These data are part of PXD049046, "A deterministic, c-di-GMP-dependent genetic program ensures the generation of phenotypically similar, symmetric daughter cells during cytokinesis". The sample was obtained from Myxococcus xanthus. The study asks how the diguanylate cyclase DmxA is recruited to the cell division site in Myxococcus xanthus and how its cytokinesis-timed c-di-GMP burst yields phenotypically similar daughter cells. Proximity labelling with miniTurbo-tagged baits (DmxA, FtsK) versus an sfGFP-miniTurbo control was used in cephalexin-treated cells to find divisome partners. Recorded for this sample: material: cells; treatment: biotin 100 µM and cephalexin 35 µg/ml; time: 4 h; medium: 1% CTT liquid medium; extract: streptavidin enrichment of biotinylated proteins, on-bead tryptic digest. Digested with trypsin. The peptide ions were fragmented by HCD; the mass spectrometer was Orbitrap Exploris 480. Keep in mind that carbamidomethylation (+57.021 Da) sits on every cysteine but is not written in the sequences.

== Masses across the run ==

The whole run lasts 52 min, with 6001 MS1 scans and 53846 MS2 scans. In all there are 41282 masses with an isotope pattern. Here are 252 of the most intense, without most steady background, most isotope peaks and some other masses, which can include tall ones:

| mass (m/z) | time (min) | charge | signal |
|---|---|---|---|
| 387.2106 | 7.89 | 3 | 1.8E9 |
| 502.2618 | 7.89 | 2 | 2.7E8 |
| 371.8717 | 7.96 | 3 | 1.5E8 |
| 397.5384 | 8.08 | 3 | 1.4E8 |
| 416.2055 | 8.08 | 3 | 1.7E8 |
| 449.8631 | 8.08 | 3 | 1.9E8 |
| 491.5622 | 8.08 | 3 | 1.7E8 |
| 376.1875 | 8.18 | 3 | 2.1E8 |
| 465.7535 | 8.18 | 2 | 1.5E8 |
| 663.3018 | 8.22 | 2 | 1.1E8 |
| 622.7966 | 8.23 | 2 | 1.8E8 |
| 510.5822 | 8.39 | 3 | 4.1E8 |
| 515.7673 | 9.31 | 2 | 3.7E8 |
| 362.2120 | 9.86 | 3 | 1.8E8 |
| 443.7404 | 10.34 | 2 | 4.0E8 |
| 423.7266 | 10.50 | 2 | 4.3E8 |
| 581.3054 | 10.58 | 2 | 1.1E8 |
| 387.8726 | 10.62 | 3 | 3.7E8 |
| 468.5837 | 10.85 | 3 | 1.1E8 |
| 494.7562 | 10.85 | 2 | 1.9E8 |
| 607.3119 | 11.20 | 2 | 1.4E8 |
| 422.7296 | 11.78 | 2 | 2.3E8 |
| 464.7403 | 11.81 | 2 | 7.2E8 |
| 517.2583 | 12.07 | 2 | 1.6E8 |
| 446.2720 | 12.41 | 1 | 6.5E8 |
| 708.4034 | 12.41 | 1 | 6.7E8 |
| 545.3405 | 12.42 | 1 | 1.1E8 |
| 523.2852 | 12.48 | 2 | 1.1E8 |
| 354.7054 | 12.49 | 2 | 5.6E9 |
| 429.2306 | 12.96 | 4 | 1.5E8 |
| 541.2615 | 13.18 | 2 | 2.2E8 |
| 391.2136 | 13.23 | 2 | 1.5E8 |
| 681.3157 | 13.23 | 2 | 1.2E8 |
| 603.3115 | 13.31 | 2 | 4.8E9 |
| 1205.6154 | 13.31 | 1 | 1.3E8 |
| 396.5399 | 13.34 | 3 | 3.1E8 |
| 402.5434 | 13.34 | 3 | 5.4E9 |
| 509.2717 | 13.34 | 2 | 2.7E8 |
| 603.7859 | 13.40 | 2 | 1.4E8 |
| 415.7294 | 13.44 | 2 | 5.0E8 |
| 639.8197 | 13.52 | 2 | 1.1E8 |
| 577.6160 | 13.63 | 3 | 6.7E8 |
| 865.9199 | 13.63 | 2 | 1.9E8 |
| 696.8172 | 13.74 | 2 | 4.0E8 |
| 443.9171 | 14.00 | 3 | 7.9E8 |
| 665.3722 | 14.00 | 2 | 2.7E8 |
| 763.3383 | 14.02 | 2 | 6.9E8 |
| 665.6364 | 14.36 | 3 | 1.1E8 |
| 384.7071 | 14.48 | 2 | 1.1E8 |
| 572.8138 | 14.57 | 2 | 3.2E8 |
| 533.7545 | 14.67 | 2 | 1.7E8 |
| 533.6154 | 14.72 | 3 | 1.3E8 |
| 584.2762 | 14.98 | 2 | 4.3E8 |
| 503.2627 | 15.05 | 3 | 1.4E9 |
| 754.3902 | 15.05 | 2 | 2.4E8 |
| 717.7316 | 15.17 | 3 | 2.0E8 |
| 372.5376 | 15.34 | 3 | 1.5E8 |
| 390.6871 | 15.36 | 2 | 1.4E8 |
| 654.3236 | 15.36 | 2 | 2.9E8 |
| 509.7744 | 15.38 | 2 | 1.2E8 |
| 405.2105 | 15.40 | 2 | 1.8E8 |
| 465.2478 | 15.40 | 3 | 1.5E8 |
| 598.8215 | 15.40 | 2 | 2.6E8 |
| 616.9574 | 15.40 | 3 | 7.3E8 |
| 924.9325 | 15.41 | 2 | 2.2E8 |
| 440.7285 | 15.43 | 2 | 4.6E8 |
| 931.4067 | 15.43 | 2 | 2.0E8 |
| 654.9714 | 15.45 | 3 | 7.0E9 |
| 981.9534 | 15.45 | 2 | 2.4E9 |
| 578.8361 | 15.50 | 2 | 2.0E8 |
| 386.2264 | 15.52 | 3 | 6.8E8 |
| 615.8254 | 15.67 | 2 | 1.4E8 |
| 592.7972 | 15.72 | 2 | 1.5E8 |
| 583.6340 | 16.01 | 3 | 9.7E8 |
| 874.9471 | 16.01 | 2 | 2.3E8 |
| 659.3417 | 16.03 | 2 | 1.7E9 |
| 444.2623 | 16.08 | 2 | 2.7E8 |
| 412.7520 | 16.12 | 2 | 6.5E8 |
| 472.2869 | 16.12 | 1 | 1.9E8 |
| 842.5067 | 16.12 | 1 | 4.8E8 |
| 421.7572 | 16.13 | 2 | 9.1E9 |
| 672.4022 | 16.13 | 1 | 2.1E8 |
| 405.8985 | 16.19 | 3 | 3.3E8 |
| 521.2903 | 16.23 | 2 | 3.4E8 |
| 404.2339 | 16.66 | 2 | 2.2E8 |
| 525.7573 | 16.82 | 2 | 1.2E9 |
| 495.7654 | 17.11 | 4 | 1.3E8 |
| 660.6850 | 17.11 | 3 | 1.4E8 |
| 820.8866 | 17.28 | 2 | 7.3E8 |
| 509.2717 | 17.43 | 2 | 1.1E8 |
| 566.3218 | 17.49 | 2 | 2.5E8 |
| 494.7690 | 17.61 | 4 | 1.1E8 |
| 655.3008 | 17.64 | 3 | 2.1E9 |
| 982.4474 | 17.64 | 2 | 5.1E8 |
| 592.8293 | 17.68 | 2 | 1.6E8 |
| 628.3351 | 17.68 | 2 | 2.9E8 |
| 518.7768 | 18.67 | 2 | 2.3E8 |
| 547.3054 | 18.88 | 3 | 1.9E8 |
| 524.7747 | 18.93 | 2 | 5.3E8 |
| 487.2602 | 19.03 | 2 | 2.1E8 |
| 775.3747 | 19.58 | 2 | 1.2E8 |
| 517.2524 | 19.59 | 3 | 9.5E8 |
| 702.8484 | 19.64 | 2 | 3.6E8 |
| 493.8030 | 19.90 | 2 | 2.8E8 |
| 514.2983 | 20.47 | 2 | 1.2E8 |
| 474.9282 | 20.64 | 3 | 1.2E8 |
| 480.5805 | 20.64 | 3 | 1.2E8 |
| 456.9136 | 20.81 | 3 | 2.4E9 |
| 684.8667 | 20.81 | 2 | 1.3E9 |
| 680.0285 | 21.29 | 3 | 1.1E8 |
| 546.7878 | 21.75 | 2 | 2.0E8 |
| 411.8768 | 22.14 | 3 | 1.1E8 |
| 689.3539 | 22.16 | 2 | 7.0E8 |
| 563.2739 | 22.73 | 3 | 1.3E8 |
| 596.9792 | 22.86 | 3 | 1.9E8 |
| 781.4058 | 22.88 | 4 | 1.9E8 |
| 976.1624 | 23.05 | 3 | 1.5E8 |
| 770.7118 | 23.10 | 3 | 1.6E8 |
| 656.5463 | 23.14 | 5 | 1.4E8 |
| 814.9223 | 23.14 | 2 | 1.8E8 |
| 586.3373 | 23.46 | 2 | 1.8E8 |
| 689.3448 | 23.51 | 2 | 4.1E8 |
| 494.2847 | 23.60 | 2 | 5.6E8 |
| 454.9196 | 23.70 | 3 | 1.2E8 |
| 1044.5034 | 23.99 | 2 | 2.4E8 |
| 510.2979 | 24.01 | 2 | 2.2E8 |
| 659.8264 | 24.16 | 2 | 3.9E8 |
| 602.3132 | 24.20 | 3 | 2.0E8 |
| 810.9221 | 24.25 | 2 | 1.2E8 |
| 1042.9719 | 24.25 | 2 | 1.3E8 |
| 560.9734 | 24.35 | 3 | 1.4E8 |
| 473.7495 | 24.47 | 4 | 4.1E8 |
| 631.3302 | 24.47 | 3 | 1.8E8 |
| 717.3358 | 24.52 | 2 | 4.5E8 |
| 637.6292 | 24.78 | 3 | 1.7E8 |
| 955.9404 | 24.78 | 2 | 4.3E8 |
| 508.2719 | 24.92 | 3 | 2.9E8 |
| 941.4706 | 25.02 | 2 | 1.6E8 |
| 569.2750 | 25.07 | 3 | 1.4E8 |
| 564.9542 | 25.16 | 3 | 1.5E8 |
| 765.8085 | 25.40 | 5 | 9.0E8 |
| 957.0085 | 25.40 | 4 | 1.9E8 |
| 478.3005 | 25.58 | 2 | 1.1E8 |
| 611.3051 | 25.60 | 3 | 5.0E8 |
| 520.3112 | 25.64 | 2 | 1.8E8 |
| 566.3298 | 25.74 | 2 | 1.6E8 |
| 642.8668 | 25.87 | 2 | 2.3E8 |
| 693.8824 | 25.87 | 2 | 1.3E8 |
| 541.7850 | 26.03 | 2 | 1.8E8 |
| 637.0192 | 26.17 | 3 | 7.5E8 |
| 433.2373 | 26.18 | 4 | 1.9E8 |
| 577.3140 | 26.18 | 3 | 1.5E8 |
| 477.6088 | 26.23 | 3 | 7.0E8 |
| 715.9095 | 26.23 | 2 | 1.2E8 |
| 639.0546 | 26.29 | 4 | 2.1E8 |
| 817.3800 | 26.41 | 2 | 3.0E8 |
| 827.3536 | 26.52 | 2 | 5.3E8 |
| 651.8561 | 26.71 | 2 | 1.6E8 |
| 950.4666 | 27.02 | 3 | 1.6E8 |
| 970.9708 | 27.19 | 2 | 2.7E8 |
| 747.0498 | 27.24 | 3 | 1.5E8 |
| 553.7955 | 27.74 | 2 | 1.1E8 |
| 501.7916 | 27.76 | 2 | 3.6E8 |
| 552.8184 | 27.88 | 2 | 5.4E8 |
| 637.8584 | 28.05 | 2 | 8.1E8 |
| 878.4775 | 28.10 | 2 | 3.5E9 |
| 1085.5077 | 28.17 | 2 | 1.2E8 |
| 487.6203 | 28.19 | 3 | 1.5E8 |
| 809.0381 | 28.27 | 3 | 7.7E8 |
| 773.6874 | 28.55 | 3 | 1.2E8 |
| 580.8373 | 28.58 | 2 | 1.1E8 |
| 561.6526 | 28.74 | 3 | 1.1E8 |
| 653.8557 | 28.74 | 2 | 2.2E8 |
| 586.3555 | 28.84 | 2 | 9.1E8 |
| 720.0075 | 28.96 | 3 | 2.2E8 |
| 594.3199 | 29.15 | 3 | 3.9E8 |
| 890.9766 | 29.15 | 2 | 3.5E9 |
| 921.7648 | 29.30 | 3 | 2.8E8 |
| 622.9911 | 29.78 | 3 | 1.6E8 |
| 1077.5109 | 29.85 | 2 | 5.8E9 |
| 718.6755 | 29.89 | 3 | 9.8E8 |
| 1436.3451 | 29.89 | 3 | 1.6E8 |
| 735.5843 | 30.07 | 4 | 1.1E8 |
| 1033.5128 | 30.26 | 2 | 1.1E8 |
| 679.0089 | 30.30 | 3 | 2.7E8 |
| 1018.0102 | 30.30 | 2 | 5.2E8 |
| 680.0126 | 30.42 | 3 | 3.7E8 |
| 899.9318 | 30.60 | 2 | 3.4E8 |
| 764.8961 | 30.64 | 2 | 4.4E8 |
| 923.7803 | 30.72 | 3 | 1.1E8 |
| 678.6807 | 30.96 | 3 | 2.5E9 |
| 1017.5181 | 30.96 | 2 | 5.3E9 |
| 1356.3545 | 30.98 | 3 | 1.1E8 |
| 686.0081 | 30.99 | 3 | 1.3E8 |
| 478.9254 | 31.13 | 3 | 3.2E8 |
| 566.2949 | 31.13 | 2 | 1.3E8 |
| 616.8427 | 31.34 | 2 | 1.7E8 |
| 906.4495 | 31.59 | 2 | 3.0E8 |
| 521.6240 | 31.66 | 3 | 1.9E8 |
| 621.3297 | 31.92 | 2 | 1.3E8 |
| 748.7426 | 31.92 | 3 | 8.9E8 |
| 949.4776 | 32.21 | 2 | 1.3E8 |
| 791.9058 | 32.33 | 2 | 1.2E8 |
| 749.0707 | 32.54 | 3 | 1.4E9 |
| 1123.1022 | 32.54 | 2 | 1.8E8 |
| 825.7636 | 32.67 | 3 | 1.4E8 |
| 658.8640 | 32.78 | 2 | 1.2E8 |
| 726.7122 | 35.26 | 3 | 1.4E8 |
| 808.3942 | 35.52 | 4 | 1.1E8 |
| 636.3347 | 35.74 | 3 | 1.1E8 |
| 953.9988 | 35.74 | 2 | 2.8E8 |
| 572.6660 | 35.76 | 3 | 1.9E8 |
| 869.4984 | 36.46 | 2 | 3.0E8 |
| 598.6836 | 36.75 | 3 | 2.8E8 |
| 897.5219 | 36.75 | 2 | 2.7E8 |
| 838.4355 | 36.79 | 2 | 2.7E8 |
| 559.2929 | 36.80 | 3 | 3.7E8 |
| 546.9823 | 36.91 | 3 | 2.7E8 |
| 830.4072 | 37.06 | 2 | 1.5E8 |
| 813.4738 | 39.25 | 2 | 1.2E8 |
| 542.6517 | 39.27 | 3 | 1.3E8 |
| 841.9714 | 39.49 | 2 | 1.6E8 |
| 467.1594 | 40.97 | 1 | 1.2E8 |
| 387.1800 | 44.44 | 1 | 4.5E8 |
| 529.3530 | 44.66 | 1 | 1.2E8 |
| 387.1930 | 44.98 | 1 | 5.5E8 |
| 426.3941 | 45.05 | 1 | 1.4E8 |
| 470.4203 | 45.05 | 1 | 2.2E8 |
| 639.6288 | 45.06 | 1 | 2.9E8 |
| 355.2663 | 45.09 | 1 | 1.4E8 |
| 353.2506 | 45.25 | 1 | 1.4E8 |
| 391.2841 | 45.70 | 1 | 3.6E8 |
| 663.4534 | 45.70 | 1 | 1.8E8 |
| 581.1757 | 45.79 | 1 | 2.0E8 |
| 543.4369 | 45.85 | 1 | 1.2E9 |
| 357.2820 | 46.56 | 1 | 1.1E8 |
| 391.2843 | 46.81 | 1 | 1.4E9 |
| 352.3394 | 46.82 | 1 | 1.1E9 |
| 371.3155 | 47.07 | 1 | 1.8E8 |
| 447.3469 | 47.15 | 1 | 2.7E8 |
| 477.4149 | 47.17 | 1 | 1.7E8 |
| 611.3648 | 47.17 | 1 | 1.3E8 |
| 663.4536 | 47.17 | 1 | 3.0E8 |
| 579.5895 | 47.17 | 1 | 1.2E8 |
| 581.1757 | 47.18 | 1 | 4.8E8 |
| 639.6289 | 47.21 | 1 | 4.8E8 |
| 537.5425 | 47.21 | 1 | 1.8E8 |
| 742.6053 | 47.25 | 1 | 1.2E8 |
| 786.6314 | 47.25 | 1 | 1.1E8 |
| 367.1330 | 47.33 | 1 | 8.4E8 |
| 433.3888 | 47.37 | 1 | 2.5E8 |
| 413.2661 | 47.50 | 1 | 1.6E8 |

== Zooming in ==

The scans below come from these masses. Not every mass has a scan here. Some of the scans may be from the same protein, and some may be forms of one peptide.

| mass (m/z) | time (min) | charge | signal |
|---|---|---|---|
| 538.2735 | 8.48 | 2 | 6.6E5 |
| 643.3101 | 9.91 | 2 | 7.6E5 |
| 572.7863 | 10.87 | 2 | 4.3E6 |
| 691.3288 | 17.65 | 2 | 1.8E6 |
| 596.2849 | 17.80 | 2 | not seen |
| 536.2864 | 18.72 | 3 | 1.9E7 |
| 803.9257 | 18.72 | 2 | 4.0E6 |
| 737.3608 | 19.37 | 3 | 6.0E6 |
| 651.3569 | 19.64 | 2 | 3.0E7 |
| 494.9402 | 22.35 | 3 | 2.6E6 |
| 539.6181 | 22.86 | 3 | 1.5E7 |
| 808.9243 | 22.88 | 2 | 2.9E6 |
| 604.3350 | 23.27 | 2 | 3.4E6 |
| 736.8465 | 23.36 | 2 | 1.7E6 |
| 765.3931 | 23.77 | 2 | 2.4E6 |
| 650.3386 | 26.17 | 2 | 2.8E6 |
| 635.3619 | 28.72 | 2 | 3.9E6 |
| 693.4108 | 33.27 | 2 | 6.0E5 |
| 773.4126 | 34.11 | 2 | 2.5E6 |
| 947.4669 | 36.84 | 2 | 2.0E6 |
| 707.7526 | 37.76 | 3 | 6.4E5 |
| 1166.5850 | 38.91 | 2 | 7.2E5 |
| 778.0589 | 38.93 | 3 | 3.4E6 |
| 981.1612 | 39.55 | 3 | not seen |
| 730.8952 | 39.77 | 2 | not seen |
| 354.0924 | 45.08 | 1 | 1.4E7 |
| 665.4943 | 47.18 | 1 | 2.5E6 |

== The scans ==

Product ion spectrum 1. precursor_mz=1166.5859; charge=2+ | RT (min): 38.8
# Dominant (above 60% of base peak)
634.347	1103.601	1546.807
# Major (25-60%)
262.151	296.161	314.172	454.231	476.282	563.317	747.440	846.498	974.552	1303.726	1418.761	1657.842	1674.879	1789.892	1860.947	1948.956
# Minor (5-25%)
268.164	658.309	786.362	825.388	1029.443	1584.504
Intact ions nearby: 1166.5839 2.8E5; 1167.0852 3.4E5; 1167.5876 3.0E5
Rank 1: EALASADQGADTVEQVIASTLSR
Reliability: 99%
Source protein: Flagellar motor protein MotA (BHS09_32565, A0AAE6KVB9)
Interpreted peaks: {"262.151": "y2", "296.161": "b3-18", "314.172": "b3", "454.231": "b5-18", "476.282": "y4", "563.317": "y5", "634.347": "y6", "658.309": "b7", "747.440": "y7", "786.362": "b8", "825.388": "b9-18", "846.498": "y8", "974.552": "y9", "1029.443": "b11", "1103.601": "y10", "1303.726": "y12", "1418.761": "y13", "1546.807": "y15", "1657.842": "y16-17", "1674.879": "y16", "1789.892": "y17", "1860.947": "y18"}

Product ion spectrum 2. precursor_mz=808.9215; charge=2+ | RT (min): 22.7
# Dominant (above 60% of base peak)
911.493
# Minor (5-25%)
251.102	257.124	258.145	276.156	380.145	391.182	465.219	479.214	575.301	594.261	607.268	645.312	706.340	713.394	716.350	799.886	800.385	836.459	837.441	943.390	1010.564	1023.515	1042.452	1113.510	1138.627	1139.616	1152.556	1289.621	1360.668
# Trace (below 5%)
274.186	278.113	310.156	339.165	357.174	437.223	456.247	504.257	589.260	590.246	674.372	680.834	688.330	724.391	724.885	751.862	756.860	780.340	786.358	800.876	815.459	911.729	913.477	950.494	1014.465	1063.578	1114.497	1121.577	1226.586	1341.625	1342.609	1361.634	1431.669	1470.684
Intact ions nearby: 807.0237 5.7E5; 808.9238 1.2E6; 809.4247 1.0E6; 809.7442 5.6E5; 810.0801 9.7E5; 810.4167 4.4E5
Rank 1: SYEVQVPTPGGVEVR
Reliability: 90%
Source protein: Phosphoribosylformylglycinamidine synthase (purL, Q1D9V4)
Interpreted peaks: {"251.102": "b2", "274.186": "y2", "339.165": "int EVQ-18", "357.174": "int EVQ", "380.145": "b3", "456.247": "y9^2", "479.214": "b4", "589.260": "b5-18", "590.246": "b5-17", "607.268": "b5", "688.330": "b6-18", "706.340": "b6", "713.394": "y7", "911.493": "y9", "1010.564": "y10", "1138.627": "y11"}

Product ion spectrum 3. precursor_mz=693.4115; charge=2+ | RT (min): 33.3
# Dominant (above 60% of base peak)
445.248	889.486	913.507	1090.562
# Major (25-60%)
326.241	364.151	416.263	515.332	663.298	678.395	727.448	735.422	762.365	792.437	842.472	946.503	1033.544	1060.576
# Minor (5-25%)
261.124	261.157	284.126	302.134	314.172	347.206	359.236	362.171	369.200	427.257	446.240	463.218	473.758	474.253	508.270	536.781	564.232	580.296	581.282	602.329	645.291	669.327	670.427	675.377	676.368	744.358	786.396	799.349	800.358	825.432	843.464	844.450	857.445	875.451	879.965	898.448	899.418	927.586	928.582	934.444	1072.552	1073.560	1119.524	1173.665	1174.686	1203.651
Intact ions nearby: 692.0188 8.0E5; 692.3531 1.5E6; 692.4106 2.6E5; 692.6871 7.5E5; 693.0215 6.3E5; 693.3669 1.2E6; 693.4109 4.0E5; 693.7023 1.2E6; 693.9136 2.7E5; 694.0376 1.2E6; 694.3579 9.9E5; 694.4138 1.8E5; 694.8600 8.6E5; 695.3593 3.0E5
Rank 1: VLLFADGPLITAR
Reliability: 99%
Source protein: Fis family transcriptional regulator (BHS09_17500, A0AAE6KSX1)
Interpreted peaks: {"326.241": "b3", "347.206": "y3", "670.427": "y6", "727.448": "y7", "825.432": "y8-17", "842.472": "y8", "913.507": "y9", "1060.576": "y10", "1173.665": "y11"}
Probable second peptide in the scan: PYTPIIGTLGYVMSPDGHR/3 at m/z 692.02, with b2 261.124, b3 362.171, y3 369.200, y5 581.282, y7 799.349, b8 843.464

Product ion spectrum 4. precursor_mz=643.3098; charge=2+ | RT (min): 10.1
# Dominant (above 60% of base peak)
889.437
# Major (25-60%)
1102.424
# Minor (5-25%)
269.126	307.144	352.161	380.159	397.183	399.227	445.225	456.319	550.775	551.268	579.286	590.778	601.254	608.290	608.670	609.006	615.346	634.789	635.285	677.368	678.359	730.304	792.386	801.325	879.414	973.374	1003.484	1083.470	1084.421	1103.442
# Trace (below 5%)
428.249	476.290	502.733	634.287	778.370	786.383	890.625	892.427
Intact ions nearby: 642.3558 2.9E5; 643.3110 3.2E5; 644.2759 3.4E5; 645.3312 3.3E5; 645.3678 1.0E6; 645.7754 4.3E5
Rank 1: AGGPNPDSNSTLR
Reliability: 99%
Source protein: Probable transcriptional regulatory protein MXAN_7062 (MXAN_7062, Q1CWP8)
Interpreted peaks: {"269.126": "int GPN", "380.159": "b5-17", "397.183": "b5", "445.225": "y8^2", "476.290": "y4", "550.775": "y10^2", "579.286": "y11^2", "634.789": "prec-17^2", "635.285": "prec-17^2 iso1", "677.368": "y6", "792.386": "y7", "889.437": "y8", "1003.484": "y9"}

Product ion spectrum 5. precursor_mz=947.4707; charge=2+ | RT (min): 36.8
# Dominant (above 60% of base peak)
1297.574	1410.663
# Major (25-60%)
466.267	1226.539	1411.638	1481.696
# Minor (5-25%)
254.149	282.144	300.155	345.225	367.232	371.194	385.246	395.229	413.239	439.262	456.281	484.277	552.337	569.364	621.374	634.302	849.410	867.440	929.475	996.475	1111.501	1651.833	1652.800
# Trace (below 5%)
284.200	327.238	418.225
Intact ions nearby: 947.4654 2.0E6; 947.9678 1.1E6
Rank 1: ELGLALADDEMDYLVAR
Reliability: 99%
Source protein: Phosphoribosylformylglycinamidine synthase (purL, Q1D9V4)
Interpreted peaks: {"282.144": "b3-18", "284.200": "int LGL", "300.155": "b3", "345.225": "y3", "371.194": "int ALAD", "385.246": "a4", "395.229": "b4-18", "413.239": "b4", "456.281": "a5", "466.267": "b5-18", "484.277": "b5", "621.374": "y5", "867.440": "y7", "996.475": "y8", "1111.501": "y9", "1226.539": "y10", "1297.574": "y11", "1410.663": "y12", "1481.696": "y13"}

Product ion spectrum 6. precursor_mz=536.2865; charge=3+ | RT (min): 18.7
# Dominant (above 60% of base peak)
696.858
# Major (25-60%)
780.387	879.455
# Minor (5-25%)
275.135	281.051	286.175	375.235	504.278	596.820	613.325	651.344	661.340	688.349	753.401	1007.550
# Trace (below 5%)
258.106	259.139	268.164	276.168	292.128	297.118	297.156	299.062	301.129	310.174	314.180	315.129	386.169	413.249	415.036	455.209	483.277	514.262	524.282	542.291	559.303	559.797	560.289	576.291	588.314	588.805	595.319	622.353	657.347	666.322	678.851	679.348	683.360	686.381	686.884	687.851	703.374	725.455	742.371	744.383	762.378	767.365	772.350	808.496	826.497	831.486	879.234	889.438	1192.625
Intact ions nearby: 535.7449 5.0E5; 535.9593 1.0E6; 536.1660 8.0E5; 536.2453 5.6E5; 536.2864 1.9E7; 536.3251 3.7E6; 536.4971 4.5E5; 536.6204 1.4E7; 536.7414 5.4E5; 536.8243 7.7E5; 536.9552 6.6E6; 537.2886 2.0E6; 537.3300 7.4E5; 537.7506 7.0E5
Rank 1: TLAEGQKVEFEVTR
Reliability: 99%
Source protein: Cold-shock protein (cspE, Q9ZFK5)
Interpreted peaks: {"258.106": "int AEG", "259.139": "y2-17", "268.164": "b3-18", "276.168": "y2", "286.175": "b3", "297.118": "int EGQ-18", "314.180": "int GQK", "315.129": "int EGQ", "375.235": "y3", "386.169": "int AEGQ", "413.249": "int GQKV", "504.278": "y4", "559.303": "y9-18^2", "559.797": "y9-17^2", "596.820": "y10^2", "651.344": "y5", "661.340": "y11^2", "687.851": "y12-18^2", "688.349": "y12-17^2", "696.858": "y12^2", "753.401": "y13^2", "762.378": "y6-18", "780.387": "y6", "879.455": "y7", "1007.550": "y8", "1192.625": "y10"}

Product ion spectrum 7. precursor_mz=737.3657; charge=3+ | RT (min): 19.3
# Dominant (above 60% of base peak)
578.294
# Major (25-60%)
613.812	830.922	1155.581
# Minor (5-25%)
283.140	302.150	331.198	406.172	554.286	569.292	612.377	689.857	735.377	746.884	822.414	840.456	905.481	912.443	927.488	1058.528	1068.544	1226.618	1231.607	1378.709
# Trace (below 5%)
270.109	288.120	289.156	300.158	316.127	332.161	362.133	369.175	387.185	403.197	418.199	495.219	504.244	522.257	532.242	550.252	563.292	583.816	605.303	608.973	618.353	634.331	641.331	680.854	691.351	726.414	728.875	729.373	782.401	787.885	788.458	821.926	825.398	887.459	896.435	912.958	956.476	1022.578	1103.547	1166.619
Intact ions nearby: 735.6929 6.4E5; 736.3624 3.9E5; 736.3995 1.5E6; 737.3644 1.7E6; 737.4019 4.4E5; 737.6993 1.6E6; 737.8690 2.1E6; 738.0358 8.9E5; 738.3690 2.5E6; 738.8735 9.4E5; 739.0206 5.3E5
Rank 1: VAESYPANPN[Deamidated]GSPHGIAGLTTR
Reliability: 99%
Source protein: Phosphoribosylformylglycinamidine synthase (purL, Q1D9V4)
Interpreted peaks: {"270.109": "int PN[Deamidated]G", "283.140": "int PAN", "288.120": "int AES", "300.158": "b3", "332.161": "int YPA", "369.175": "b4-18", "387.185": "b4", "495.219": "int PANPN[Deamidated]", "522.257": "a5", "532.242": "b5-18", "550.252": "b5", "583.816": "y12^2", "618.353": "y6", "641.331": "y13^2", "680.854": "y14-18^2", "689.857": "y14^2", "746.884": "y15^2", "782.401": "y16^2", "788.458": "y8", "821.926": "y17-18^2", "822.414": "y17-17^2", "830.922": "y17^2", "912.443": "y18^2", "1022.578": "y10", "1166.619": "y12", "1378.709": "y14"}

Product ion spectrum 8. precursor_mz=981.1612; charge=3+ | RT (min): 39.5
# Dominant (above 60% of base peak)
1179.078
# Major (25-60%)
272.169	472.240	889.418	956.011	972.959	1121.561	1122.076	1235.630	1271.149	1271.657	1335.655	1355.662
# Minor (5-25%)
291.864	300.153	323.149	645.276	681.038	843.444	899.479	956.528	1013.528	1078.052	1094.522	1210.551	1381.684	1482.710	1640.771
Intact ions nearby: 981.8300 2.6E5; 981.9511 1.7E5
Rank 1: TAVEALDSEDLLEGATLLIARDDEEPR
Reliability: 90%
Source protein: Uncharacterized protein (MXAN_6910, Q1CX49)
Interpreted peaks: {"272.169": "y2", "300.153": "int AVE", "323.149": "y5^2", "472.240": "b5", "645.276": "y5", "899.479": "y16^2", "956.011": "y17^2", "1013.528": "y18^2", "1078.052": "y19^2", "1121.561": "y20^2", "1179.078": "y21^2", "1235.630": "y22^2", "1271.149": "b24^2", "1271.657": "b24^2 iso1", "1335.655": "b25^2"}

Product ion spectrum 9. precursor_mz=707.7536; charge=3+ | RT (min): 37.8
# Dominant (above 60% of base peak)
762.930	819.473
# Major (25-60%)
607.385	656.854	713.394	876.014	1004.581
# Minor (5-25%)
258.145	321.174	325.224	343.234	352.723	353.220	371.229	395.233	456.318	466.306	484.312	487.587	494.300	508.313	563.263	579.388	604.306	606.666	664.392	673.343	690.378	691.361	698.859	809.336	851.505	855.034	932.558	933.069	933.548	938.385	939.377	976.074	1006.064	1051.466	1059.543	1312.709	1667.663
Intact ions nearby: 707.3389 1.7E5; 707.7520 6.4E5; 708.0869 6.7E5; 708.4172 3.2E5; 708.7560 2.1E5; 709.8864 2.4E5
Rank 1: IGSLLLVLPRPGTISPWSSK
Reliability: 99%
Source protein: Phosphoribosylformylglycinamidine synthase (purL, Q1D9V4)
Interpreted peaks: {"258.145": "b3", "321.174": "y3", "343.234": "a4", "353.220": "b4-18", "371.229": "b4", "456.318": "a5", "466.306": "b5-18", "484.312": "b5", "579.388": "b6-18", "604.306": "y5", "656.854": "y12^2", "713.394": "y13^2", "762.930": "y14^2", "819.473": "y15^2", "876.014": "y16^2", "932.558": "y17^2", "976.074": "y18^2", "1004.581": "y19^2", "1059.543": "y10", "1312.709": "y12"}

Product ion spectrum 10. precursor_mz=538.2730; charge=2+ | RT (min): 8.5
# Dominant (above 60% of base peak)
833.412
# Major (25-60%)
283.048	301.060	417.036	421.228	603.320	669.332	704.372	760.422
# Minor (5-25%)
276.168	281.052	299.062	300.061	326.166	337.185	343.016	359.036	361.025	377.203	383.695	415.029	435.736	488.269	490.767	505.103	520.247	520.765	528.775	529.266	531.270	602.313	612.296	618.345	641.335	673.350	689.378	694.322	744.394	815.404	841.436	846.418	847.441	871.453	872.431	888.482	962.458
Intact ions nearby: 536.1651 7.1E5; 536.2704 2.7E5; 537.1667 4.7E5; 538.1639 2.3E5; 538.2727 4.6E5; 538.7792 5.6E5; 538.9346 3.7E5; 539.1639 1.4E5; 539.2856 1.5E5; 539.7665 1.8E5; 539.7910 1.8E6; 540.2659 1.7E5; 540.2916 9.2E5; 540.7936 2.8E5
Rank 1: LEETGGNVTR
Reliability: 99%
Source protein: Fis family transcriptional regulator (BHS09_17500, A0AAE6KSX1)
Interpreted peaks: {"276.168": "y2", "529.266": "prec-18^2", "603.320": "y6", "704.372": "y7", "815.404": "y8-18", "833.412": "y8", "962.458": "y9"}
Probable second peptide in the scan: STQAAAAVETK/2 at m/z 538.78, with y3 377.203, y6 618.345, y8 760.422, y9 888.482

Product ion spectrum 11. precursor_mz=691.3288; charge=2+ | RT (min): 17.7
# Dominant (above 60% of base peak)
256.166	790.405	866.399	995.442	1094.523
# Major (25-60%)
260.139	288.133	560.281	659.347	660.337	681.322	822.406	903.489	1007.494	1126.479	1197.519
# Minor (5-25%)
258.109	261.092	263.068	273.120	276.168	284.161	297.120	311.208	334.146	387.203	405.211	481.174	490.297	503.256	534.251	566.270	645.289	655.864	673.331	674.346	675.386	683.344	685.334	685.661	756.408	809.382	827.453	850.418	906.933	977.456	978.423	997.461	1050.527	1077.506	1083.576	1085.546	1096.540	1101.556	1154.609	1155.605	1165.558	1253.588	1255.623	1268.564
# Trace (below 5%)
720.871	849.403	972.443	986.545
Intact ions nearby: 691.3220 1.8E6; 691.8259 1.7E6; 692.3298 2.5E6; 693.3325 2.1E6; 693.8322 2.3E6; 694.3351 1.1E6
Rank 1: LAAMEGQFETER
Reliability: 90%
Source protein: Cytochrome BD ubiquinol oxidase subunit I (BHS09_34655, A0AAE6G676)
Interpreted peaks: {"256.166": "b3", "387.203": "b4", "405.211": "y3", "534.251": "y4", "681.322": "y5", "809.382": "y6", "866.399": "y7", "977.456": "b9", "978.423": "y8-17", "995.442": "y8", "1126.479": "y9", "1197.519": "y10", "1268.564": "y11"}

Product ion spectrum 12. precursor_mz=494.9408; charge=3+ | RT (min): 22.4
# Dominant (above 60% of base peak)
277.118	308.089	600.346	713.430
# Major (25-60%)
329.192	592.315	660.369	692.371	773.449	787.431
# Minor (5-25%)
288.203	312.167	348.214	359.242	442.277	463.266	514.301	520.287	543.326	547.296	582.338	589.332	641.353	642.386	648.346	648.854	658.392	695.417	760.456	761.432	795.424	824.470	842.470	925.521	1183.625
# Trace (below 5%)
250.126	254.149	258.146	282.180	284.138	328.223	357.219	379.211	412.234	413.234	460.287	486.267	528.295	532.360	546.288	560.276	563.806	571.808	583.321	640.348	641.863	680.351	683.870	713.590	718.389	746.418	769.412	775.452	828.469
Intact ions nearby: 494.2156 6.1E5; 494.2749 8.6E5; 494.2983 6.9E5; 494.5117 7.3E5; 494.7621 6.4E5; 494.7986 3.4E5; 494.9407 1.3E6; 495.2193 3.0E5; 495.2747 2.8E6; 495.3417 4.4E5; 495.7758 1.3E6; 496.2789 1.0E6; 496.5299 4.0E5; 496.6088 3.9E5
Rank 1: VSIGSNPWKPELR
Reliability: 99%
Source protein: DHHA1 domain-containing protein (MXAN_1985, Q1DAV3)
Interpreted peaks: {"258.146": "int SIG", "282.180": "b3-18", "288.203": "y2", "357.219": "b4", "412.234": "int PWK", "463.266": "y7^2", "514.301": "y4", "520.287": "y8^2", "563.806": "y9^2", "592.315": "y10^2", "640.348": "y11-17^2", "642.386": "y5", "648.854": "y11^2", "683.870": "y12-17^2", "692.371": "y12^2", "828.469": "y6", "925.521": "y7", "1183.625": "y10"}
Probable second peptide in the scan: FEIGTLPGR/2 at m/z 495.27, with b2 277.118, y3 329.192, y4 442.277, y5 543.326, y6 600.346, y7 713.430, y8 842.470

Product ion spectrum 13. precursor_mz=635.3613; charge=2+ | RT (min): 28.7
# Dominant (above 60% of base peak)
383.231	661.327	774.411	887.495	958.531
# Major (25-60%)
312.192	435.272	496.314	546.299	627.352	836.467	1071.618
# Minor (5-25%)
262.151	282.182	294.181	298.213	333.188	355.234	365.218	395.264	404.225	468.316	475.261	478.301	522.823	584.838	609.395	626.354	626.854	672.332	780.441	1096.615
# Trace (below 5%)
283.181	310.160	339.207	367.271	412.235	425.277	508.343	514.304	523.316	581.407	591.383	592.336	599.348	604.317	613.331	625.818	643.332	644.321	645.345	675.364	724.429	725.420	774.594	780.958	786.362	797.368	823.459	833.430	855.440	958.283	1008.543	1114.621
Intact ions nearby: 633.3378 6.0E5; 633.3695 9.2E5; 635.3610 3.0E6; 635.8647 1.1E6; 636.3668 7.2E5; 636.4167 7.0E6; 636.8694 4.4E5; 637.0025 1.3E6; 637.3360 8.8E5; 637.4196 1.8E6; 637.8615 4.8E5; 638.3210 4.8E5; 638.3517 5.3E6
Rank 1: TPLALIDAAASAR
Reliability: 99%
Source protein: Phosphoribosylformylglycinamidine synthase (purL, Q1D9V4)
Interpreted peaks: {"282.182": "int PLA", "294.181": "b3-18", "298.213": "int LAL", "312.192": "b3", "333.188": "y3", "355.234": "a4", "365.218": "b4-18", "383.231": "b4", "395.264": "int PLAL", "404.225": "y4", "468.316": "a5", "475.261": "y5", "478.301": "b5-18", "496.314": "b5", "546.299": "y6", "584.838": "y12^2", "591.383": "b6-18", "609.395": "b6", "626.354": "prec-18^2", "626.854": "prec-17^2", "661.327": "y7", "724.429": "b7", "774.411": "y8", "887.495": "y9", "958.531": "y10", "1071.618": "y11"}

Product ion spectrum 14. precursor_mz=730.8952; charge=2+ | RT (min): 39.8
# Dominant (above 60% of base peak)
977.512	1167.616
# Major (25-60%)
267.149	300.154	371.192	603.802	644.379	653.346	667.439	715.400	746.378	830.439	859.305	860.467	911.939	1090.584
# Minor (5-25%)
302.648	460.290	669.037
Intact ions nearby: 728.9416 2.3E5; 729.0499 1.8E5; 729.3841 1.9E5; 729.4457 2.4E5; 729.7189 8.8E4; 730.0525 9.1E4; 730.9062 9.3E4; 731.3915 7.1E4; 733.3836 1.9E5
Rank 1: GLEALFDAGLDAIR
Reliability: 90%
Source protein: Radical SAM protein (HNV28_36575, A0A7Y4IRQ3)
Interpreted peaks: {"300.154": "b3", "371.192": "b4", "644.379": "y6", "715.400": "y7", "746.378": "b7", "830.439": "y8", "977.512": "y9", "1090.584": "y10"}

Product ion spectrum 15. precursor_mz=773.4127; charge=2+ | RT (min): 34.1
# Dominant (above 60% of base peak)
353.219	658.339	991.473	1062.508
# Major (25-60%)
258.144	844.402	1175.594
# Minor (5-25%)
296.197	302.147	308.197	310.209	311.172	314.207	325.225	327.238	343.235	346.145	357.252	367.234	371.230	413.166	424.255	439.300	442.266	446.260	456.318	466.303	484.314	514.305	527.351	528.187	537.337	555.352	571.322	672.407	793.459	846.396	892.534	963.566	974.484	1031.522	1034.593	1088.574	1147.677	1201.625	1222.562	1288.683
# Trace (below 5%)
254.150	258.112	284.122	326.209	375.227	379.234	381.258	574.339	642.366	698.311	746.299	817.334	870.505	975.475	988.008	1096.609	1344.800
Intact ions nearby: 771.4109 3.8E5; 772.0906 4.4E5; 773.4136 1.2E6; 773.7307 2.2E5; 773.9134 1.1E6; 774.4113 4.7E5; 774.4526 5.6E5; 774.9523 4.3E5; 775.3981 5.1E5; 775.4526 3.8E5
Rank 1: GLSILAFADPDAEVK
Reliability: 99%
Source protein: Cytochrome BD ubiquinol oxidase subunit I (BHS09_34655, A0AAE6G676)
Interpreted peaks: {"258.144": "b3", "284.122": "int ADP", "296.197": "int LSI-18", "314.207": "int LSI", "343.235": "a4", "353.219": "b4-18", "371.230": "b4", "375.227": "y3", "413.166": "int PDAE", "446.260": "y4", "456.318": "a5", "466.303": "b5-18", "484.314": "b5", "527.351": "a6", "537.337": "b6-18", "555.352": "b6", "658.339": "y6", "844.402": "y8", "991.473": "y9", "1062.508": "y10", "1175.594": "y11", "1288.683": "y12"}

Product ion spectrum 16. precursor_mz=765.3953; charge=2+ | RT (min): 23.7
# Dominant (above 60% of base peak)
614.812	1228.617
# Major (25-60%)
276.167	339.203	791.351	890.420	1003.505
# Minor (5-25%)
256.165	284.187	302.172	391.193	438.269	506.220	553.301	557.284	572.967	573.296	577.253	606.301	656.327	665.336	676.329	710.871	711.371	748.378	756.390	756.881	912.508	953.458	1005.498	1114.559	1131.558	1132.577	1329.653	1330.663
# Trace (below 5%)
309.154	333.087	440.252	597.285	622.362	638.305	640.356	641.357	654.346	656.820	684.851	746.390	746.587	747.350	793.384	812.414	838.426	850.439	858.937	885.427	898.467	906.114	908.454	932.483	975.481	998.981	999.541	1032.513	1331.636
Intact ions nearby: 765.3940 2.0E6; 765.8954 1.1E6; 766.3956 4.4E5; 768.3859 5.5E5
Rank 1: SLTPQLVDVADDTR
Reliability: 99%
Source protein: Phosphoribosylformylglycinamidine synthase (purL, Q1D9V4)
Interpreted peaks: {"276.167": "y2", "302.172": "b3", "339.203": "int PQL", "391.193": "y3", "438.269": "int PQLV", "440.252": "int LTPQ", "506.220": "y4", "553.301": "int PQLVD", "557.284": "y10-18^2", "577.253": "y5", "606.301": "y11-17^2", "614.812": "y11^2", "622.362": "b6-18", "656.327": "y12-18^2", "656.820": "y12-17^2", "665.336": "y12^2", "676.329": "y6", "756.390": "prec-18^2", "756.881": "prec-17^2", "791.351": "y7", "890.420": "y8", "1003.505": "y9", "1131.558": "y10", "1228.617": "y11", "1329.653": "y12", "1330.663": "y12 iso1"}

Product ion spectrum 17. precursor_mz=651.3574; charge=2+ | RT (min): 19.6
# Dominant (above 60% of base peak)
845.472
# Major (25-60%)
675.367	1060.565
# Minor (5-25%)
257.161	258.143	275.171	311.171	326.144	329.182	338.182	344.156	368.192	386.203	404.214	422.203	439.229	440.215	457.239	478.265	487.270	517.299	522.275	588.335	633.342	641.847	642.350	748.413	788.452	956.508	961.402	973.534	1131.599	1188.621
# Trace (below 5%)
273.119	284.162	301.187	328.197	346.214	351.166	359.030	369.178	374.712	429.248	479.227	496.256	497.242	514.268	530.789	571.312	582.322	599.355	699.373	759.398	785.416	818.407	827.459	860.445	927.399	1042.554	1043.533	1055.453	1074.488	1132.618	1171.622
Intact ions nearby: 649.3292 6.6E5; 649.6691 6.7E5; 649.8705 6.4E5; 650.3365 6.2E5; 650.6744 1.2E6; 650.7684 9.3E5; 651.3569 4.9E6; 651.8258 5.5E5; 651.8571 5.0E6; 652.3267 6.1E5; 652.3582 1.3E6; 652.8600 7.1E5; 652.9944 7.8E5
Rank 1: TQNEKLAELQK
Reliability: 85%
Competing matches: anything else (confidence 15%)
Source protein: Chaperone protein ClpB (clpB, A0A7Y4IJ11)
Interpreted peaks: {"257.161": "y2-18", "258.143": "y2-17", "275.171": "y2", "326.144": "b3-18", "344.156": "b3", "517.299": "y4", "571.312": "y5-17", "588.335": "y5", "642.350": "prec-18^2", "785.416": "b7"}

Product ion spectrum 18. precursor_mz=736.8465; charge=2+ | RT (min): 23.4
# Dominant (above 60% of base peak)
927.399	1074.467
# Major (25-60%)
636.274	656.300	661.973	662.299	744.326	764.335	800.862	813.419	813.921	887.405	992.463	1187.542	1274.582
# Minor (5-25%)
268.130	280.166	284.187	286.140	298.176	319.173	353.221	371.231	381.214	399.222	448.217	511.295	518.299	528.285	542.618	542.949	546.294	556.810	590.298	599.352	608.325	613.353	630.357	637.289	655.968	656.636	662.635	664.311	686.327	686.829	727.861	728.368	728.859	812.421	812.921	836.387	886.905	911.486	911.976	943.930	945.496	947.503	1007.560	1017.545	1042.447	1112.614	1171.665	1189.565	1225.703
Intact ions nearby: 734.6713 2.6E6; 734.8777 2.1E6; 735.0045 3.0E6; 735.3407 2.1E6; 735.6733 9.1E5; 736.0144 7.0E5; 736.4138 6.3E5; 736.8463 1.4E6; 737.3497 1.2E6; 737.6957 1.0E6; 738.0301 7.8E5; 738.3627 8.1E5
Rank 1: TPSLFYQGMEGSR
Reliability: 99%
Source protein: Phosphoribosylformylglycinamidine synthase (purL, Q1D9V4)
Interpreted peaks: {"268.130": "b3-18", "280.166": "int PSL-18", "286.140": "b3", "298.176": "int PSL", "319.173": "y3", "371.231": "a4", "381.214": "b4-18", "399.222": "b4", "448.217": "y4", "518.299": "a5", "528.285": "b5-18", "546.294": "b5", "636.274": "y6", "686.327": "y12^2", "686.829": "y12^2 iso1", "764.335": "y7", "927.399": "y8", "1074.467": "y9", "1187.542": "y10", "1274.582": "y11"}

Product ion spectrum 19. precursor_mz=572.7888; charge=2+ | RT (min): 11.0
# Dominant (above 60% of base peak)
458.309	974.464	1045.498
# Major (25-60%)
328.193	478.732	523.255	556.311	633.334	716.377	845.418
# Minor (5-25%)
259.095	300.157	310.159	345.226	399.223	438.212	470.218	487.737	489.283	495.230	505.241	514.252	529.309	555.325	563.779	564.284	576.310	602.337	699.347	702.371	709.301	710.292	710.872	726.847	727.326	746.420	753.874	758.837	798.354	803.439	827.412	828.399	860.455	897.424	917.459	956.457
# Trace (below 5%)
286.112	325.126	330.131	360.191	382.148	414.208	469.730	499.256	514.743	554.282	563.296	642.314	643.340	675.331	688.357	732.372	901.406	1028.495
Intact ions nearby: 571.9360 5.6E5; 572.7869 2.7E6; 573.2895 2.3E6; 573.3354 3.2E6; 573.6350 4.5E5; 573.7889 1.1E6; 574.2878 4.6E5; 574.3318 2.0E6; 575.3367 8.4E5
Rank 1: GLEERENAAR
Reliability: 90%
Source protein: Radical SAM protein (HNV28_36575, A0A7Y4IRQ3)
Interpreted peaks: {"300.157": "b3", "414.208": "y4-17", "478.732": "y8-18^2", "487.737": "y8^2", "563.779": "prec-18^2", "564.284": "prec-17^2", "699.347": "y6-17", "716.377": "y6", "827.412": "y7-18", "828.399": "b7", "845.418": "y7", "956.457": "y8-18", "974.464": "y8"}

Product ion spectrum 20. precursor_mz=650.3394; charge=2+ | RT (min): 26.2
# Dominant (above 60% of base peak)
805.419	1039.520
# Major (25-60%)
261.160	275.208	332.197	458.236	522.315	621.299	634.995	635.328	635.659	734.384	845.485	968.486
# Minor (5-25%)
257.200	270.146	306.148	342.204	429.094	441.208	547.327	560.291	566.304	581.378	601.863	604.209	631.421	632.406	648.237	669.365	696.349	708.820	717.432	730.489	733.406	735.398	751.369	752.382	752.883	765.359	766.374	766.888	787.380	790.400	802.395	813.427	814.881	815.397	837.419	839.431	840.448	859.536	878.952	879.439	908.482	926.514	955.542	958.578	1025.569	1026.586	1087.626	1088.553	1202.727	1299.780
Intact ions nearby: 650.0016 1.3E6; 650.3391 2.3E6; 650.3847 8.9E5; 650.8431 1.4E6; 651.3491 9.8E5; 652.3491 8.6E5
Rank 1: FIAYALYPDAR
Reliability: 99%
Source protein: DHHA1 domain-containing protein (MXAN_1985, Q1DAV3)
Interpreted peaks: {"261.160": "b2", "306.148": "int AYA", "332.197": "b3", "441.208": "y4-17", "458.236": "y4", "621.299": "y5", "734.384": "y6", "805.419": "y7", "968.486": "y8", "1039.520": "y9"}

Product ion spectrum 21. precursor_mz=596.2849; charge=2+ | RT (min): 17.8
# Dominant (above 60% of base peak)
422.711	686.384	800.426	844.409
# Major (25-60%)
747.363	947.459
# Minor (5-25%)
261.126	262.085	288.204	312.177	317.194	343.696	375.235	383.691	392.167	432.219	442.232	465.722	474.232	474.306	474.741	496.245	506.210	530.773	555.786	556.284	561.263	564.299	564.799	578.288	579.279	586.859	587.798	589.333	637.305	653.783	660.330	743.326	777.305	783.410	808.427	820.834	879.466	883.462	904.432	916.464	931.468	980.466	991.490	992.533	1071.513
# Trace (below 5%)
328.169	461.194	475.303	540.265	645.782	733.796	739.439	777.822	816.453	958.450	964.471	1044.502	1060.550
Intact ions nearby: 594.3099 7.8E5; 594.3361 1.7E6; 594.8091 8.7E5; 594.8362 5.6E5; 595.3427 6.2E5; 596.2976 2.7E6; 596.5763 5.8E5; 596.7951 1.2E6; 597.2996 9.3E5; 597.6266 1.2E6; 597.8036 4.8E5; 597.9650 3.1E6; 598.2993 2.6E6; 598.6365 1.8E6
Rank 1: AEFPSVEDAAR
Reliability: 99%
Source protein: Phosphoribosylformylglycinamidine synthase (purL, Q1D9V4)
Interpreted peaks: {"317.194": "y3", "422.711": "y8^2", "432.219": "y4", "496.245": "y9^2", "561.263": "y5", "660.330": "y6", "747.363": "y7", "844.409": "y8", "991.490": "y9"}
Probable second peptide in the scan: M[Oxidation]LMNPDVTVR/2 at m/z 596.30, with b2 261.126, y3 375.235, b3 392.167, y4 474.306, b4 506.210, y5 589.333, y6 686.384, y7 800.426, y8 931.468

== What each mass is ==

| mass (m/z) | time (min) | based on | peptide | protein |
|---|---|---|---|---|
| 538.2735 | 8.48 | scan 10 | LEETGGNVTR | Fis family transcriptional regulator (A0AAE6KSX1) |
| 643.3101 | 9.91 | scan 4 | AGGPNPDSNSTLR | MXAN_7062 |
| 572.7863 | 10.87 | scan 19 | GLEERENAAR | Radical SAM protein (A0A7Y4IRQ3) |
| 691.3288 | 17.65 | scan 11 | LAAMEGQFETER | Cytochrome BD ubiquinol oxidase subunit I (A0AAE6G676) |
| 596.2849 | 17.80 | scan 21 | AEFPSVEDAAR | purL |
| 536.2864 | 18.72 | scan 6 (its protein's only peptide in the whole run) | TLAEGQKVEFEVTR | cspE (rests on one peptide) |
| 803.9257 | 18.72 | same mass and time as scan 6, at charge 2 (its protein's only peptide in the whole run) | TLAEGQKVEFEVTR | cspE (rests on one peptide) |
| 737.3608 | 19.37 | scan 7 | VAESYPANPN[Deamidated]GSPHGIAGLTTR | purL |
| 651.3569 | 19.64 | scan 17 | TQNEKLAELQK | clpB |
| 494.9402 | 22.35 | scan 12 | VSIGSNPWKPELR | DHHA1 domain-containing protein (Q1DAV3) |
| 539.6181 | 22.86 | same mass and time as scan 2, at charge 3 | SYEVQVPTPGGVEVR | purL |
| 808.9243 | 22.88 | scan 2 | SYEVQVPTPGGVEVR | purL |
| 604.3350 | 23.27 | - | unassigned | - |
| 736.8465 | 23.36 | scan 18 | TPSLFYQGMEGSR | purL |
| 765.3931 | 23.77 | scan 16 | SLTPQLVDVADDTR | purL |
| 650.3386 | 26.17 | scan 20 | FIAYALYPDAR | DHHA1 domain-containing protein (Q1DAV3) |
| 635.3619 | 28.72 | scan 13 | TPLALIDAAASAR | purL |
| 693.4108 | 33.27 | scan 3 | VLLFADGPLITAR | Fis family transcriptional regulator (A0AAE6KSX1) |
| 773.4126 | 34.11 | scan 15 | GLSILAFADPDAEVK | Cytochrome BD ubiquinol oxidase subunit I (A0AAE6G676) |
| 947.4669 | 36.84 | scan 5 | ELGLALADDEMDYLVAR | purL |
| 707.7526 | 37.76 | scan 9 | IGSLLLVLPRPGTISPWSSK | purL |
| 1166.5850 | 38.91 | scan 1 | EALASADQGADTVEQVIASTLSR | Flagellar motor protein MotA (A0AAE6KVB9) |
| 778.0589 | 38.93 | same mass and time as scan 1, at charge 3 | EALASADQGADTVEQVIASTLSR | Flagellar motor protein MotA (A0AAE6KVB9) |
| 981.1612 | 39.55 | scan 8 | TAVEALDSEDLLEGATLLIARDDEEPR | Uncharacterized protein (Q1CX49) |
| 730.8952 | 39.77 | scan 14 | GLEALFDAGLDAIR | Radical SAM protein (A0A7Y4IRQ3) |
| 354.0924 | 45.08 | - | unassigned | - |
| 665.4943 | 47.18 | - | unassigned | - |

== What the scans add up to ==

- Scans 2, 5, 7, 9, 13, 16, 18 and 21: 8 peptides of Phosphoribosylformylglycinamidine synthase (purL, Q1D9V4). These scans cover residues 70-89, 180-196, 394-408, 703-715, 816-829, 1181-1193, 1205-1215 and 1233-1254 of its 1299 residues.
- Scans 3 and 10: 2 peptides of Fis family transcriptional regulator (BHS09_17500, A0AAE6KSX1). These scans cover residues 364-376 and 430-439 of its 474 residues.
- Scans 11 and 15: 2 peptides of Cytochrome BD ubiquinol oxidase subunit I (BHS09_34655, A0AAE6G676). These scans cover residues 251-262 and 288-302 of its 447 residues.
- Scans 12 and 20: 2 peptides of DHHA1 domain-containing protein (MXAN_1985, Q1DAV3). These scans cover residues 261-271 and 285-297 of its 344 residues.
- Scans 14 and 19: 2 peptides of Radical SAM protein (HNV28_36575, A0A7Y4IRQ3). These scans cover residues 289-302 and 423-432 of its 434 residues.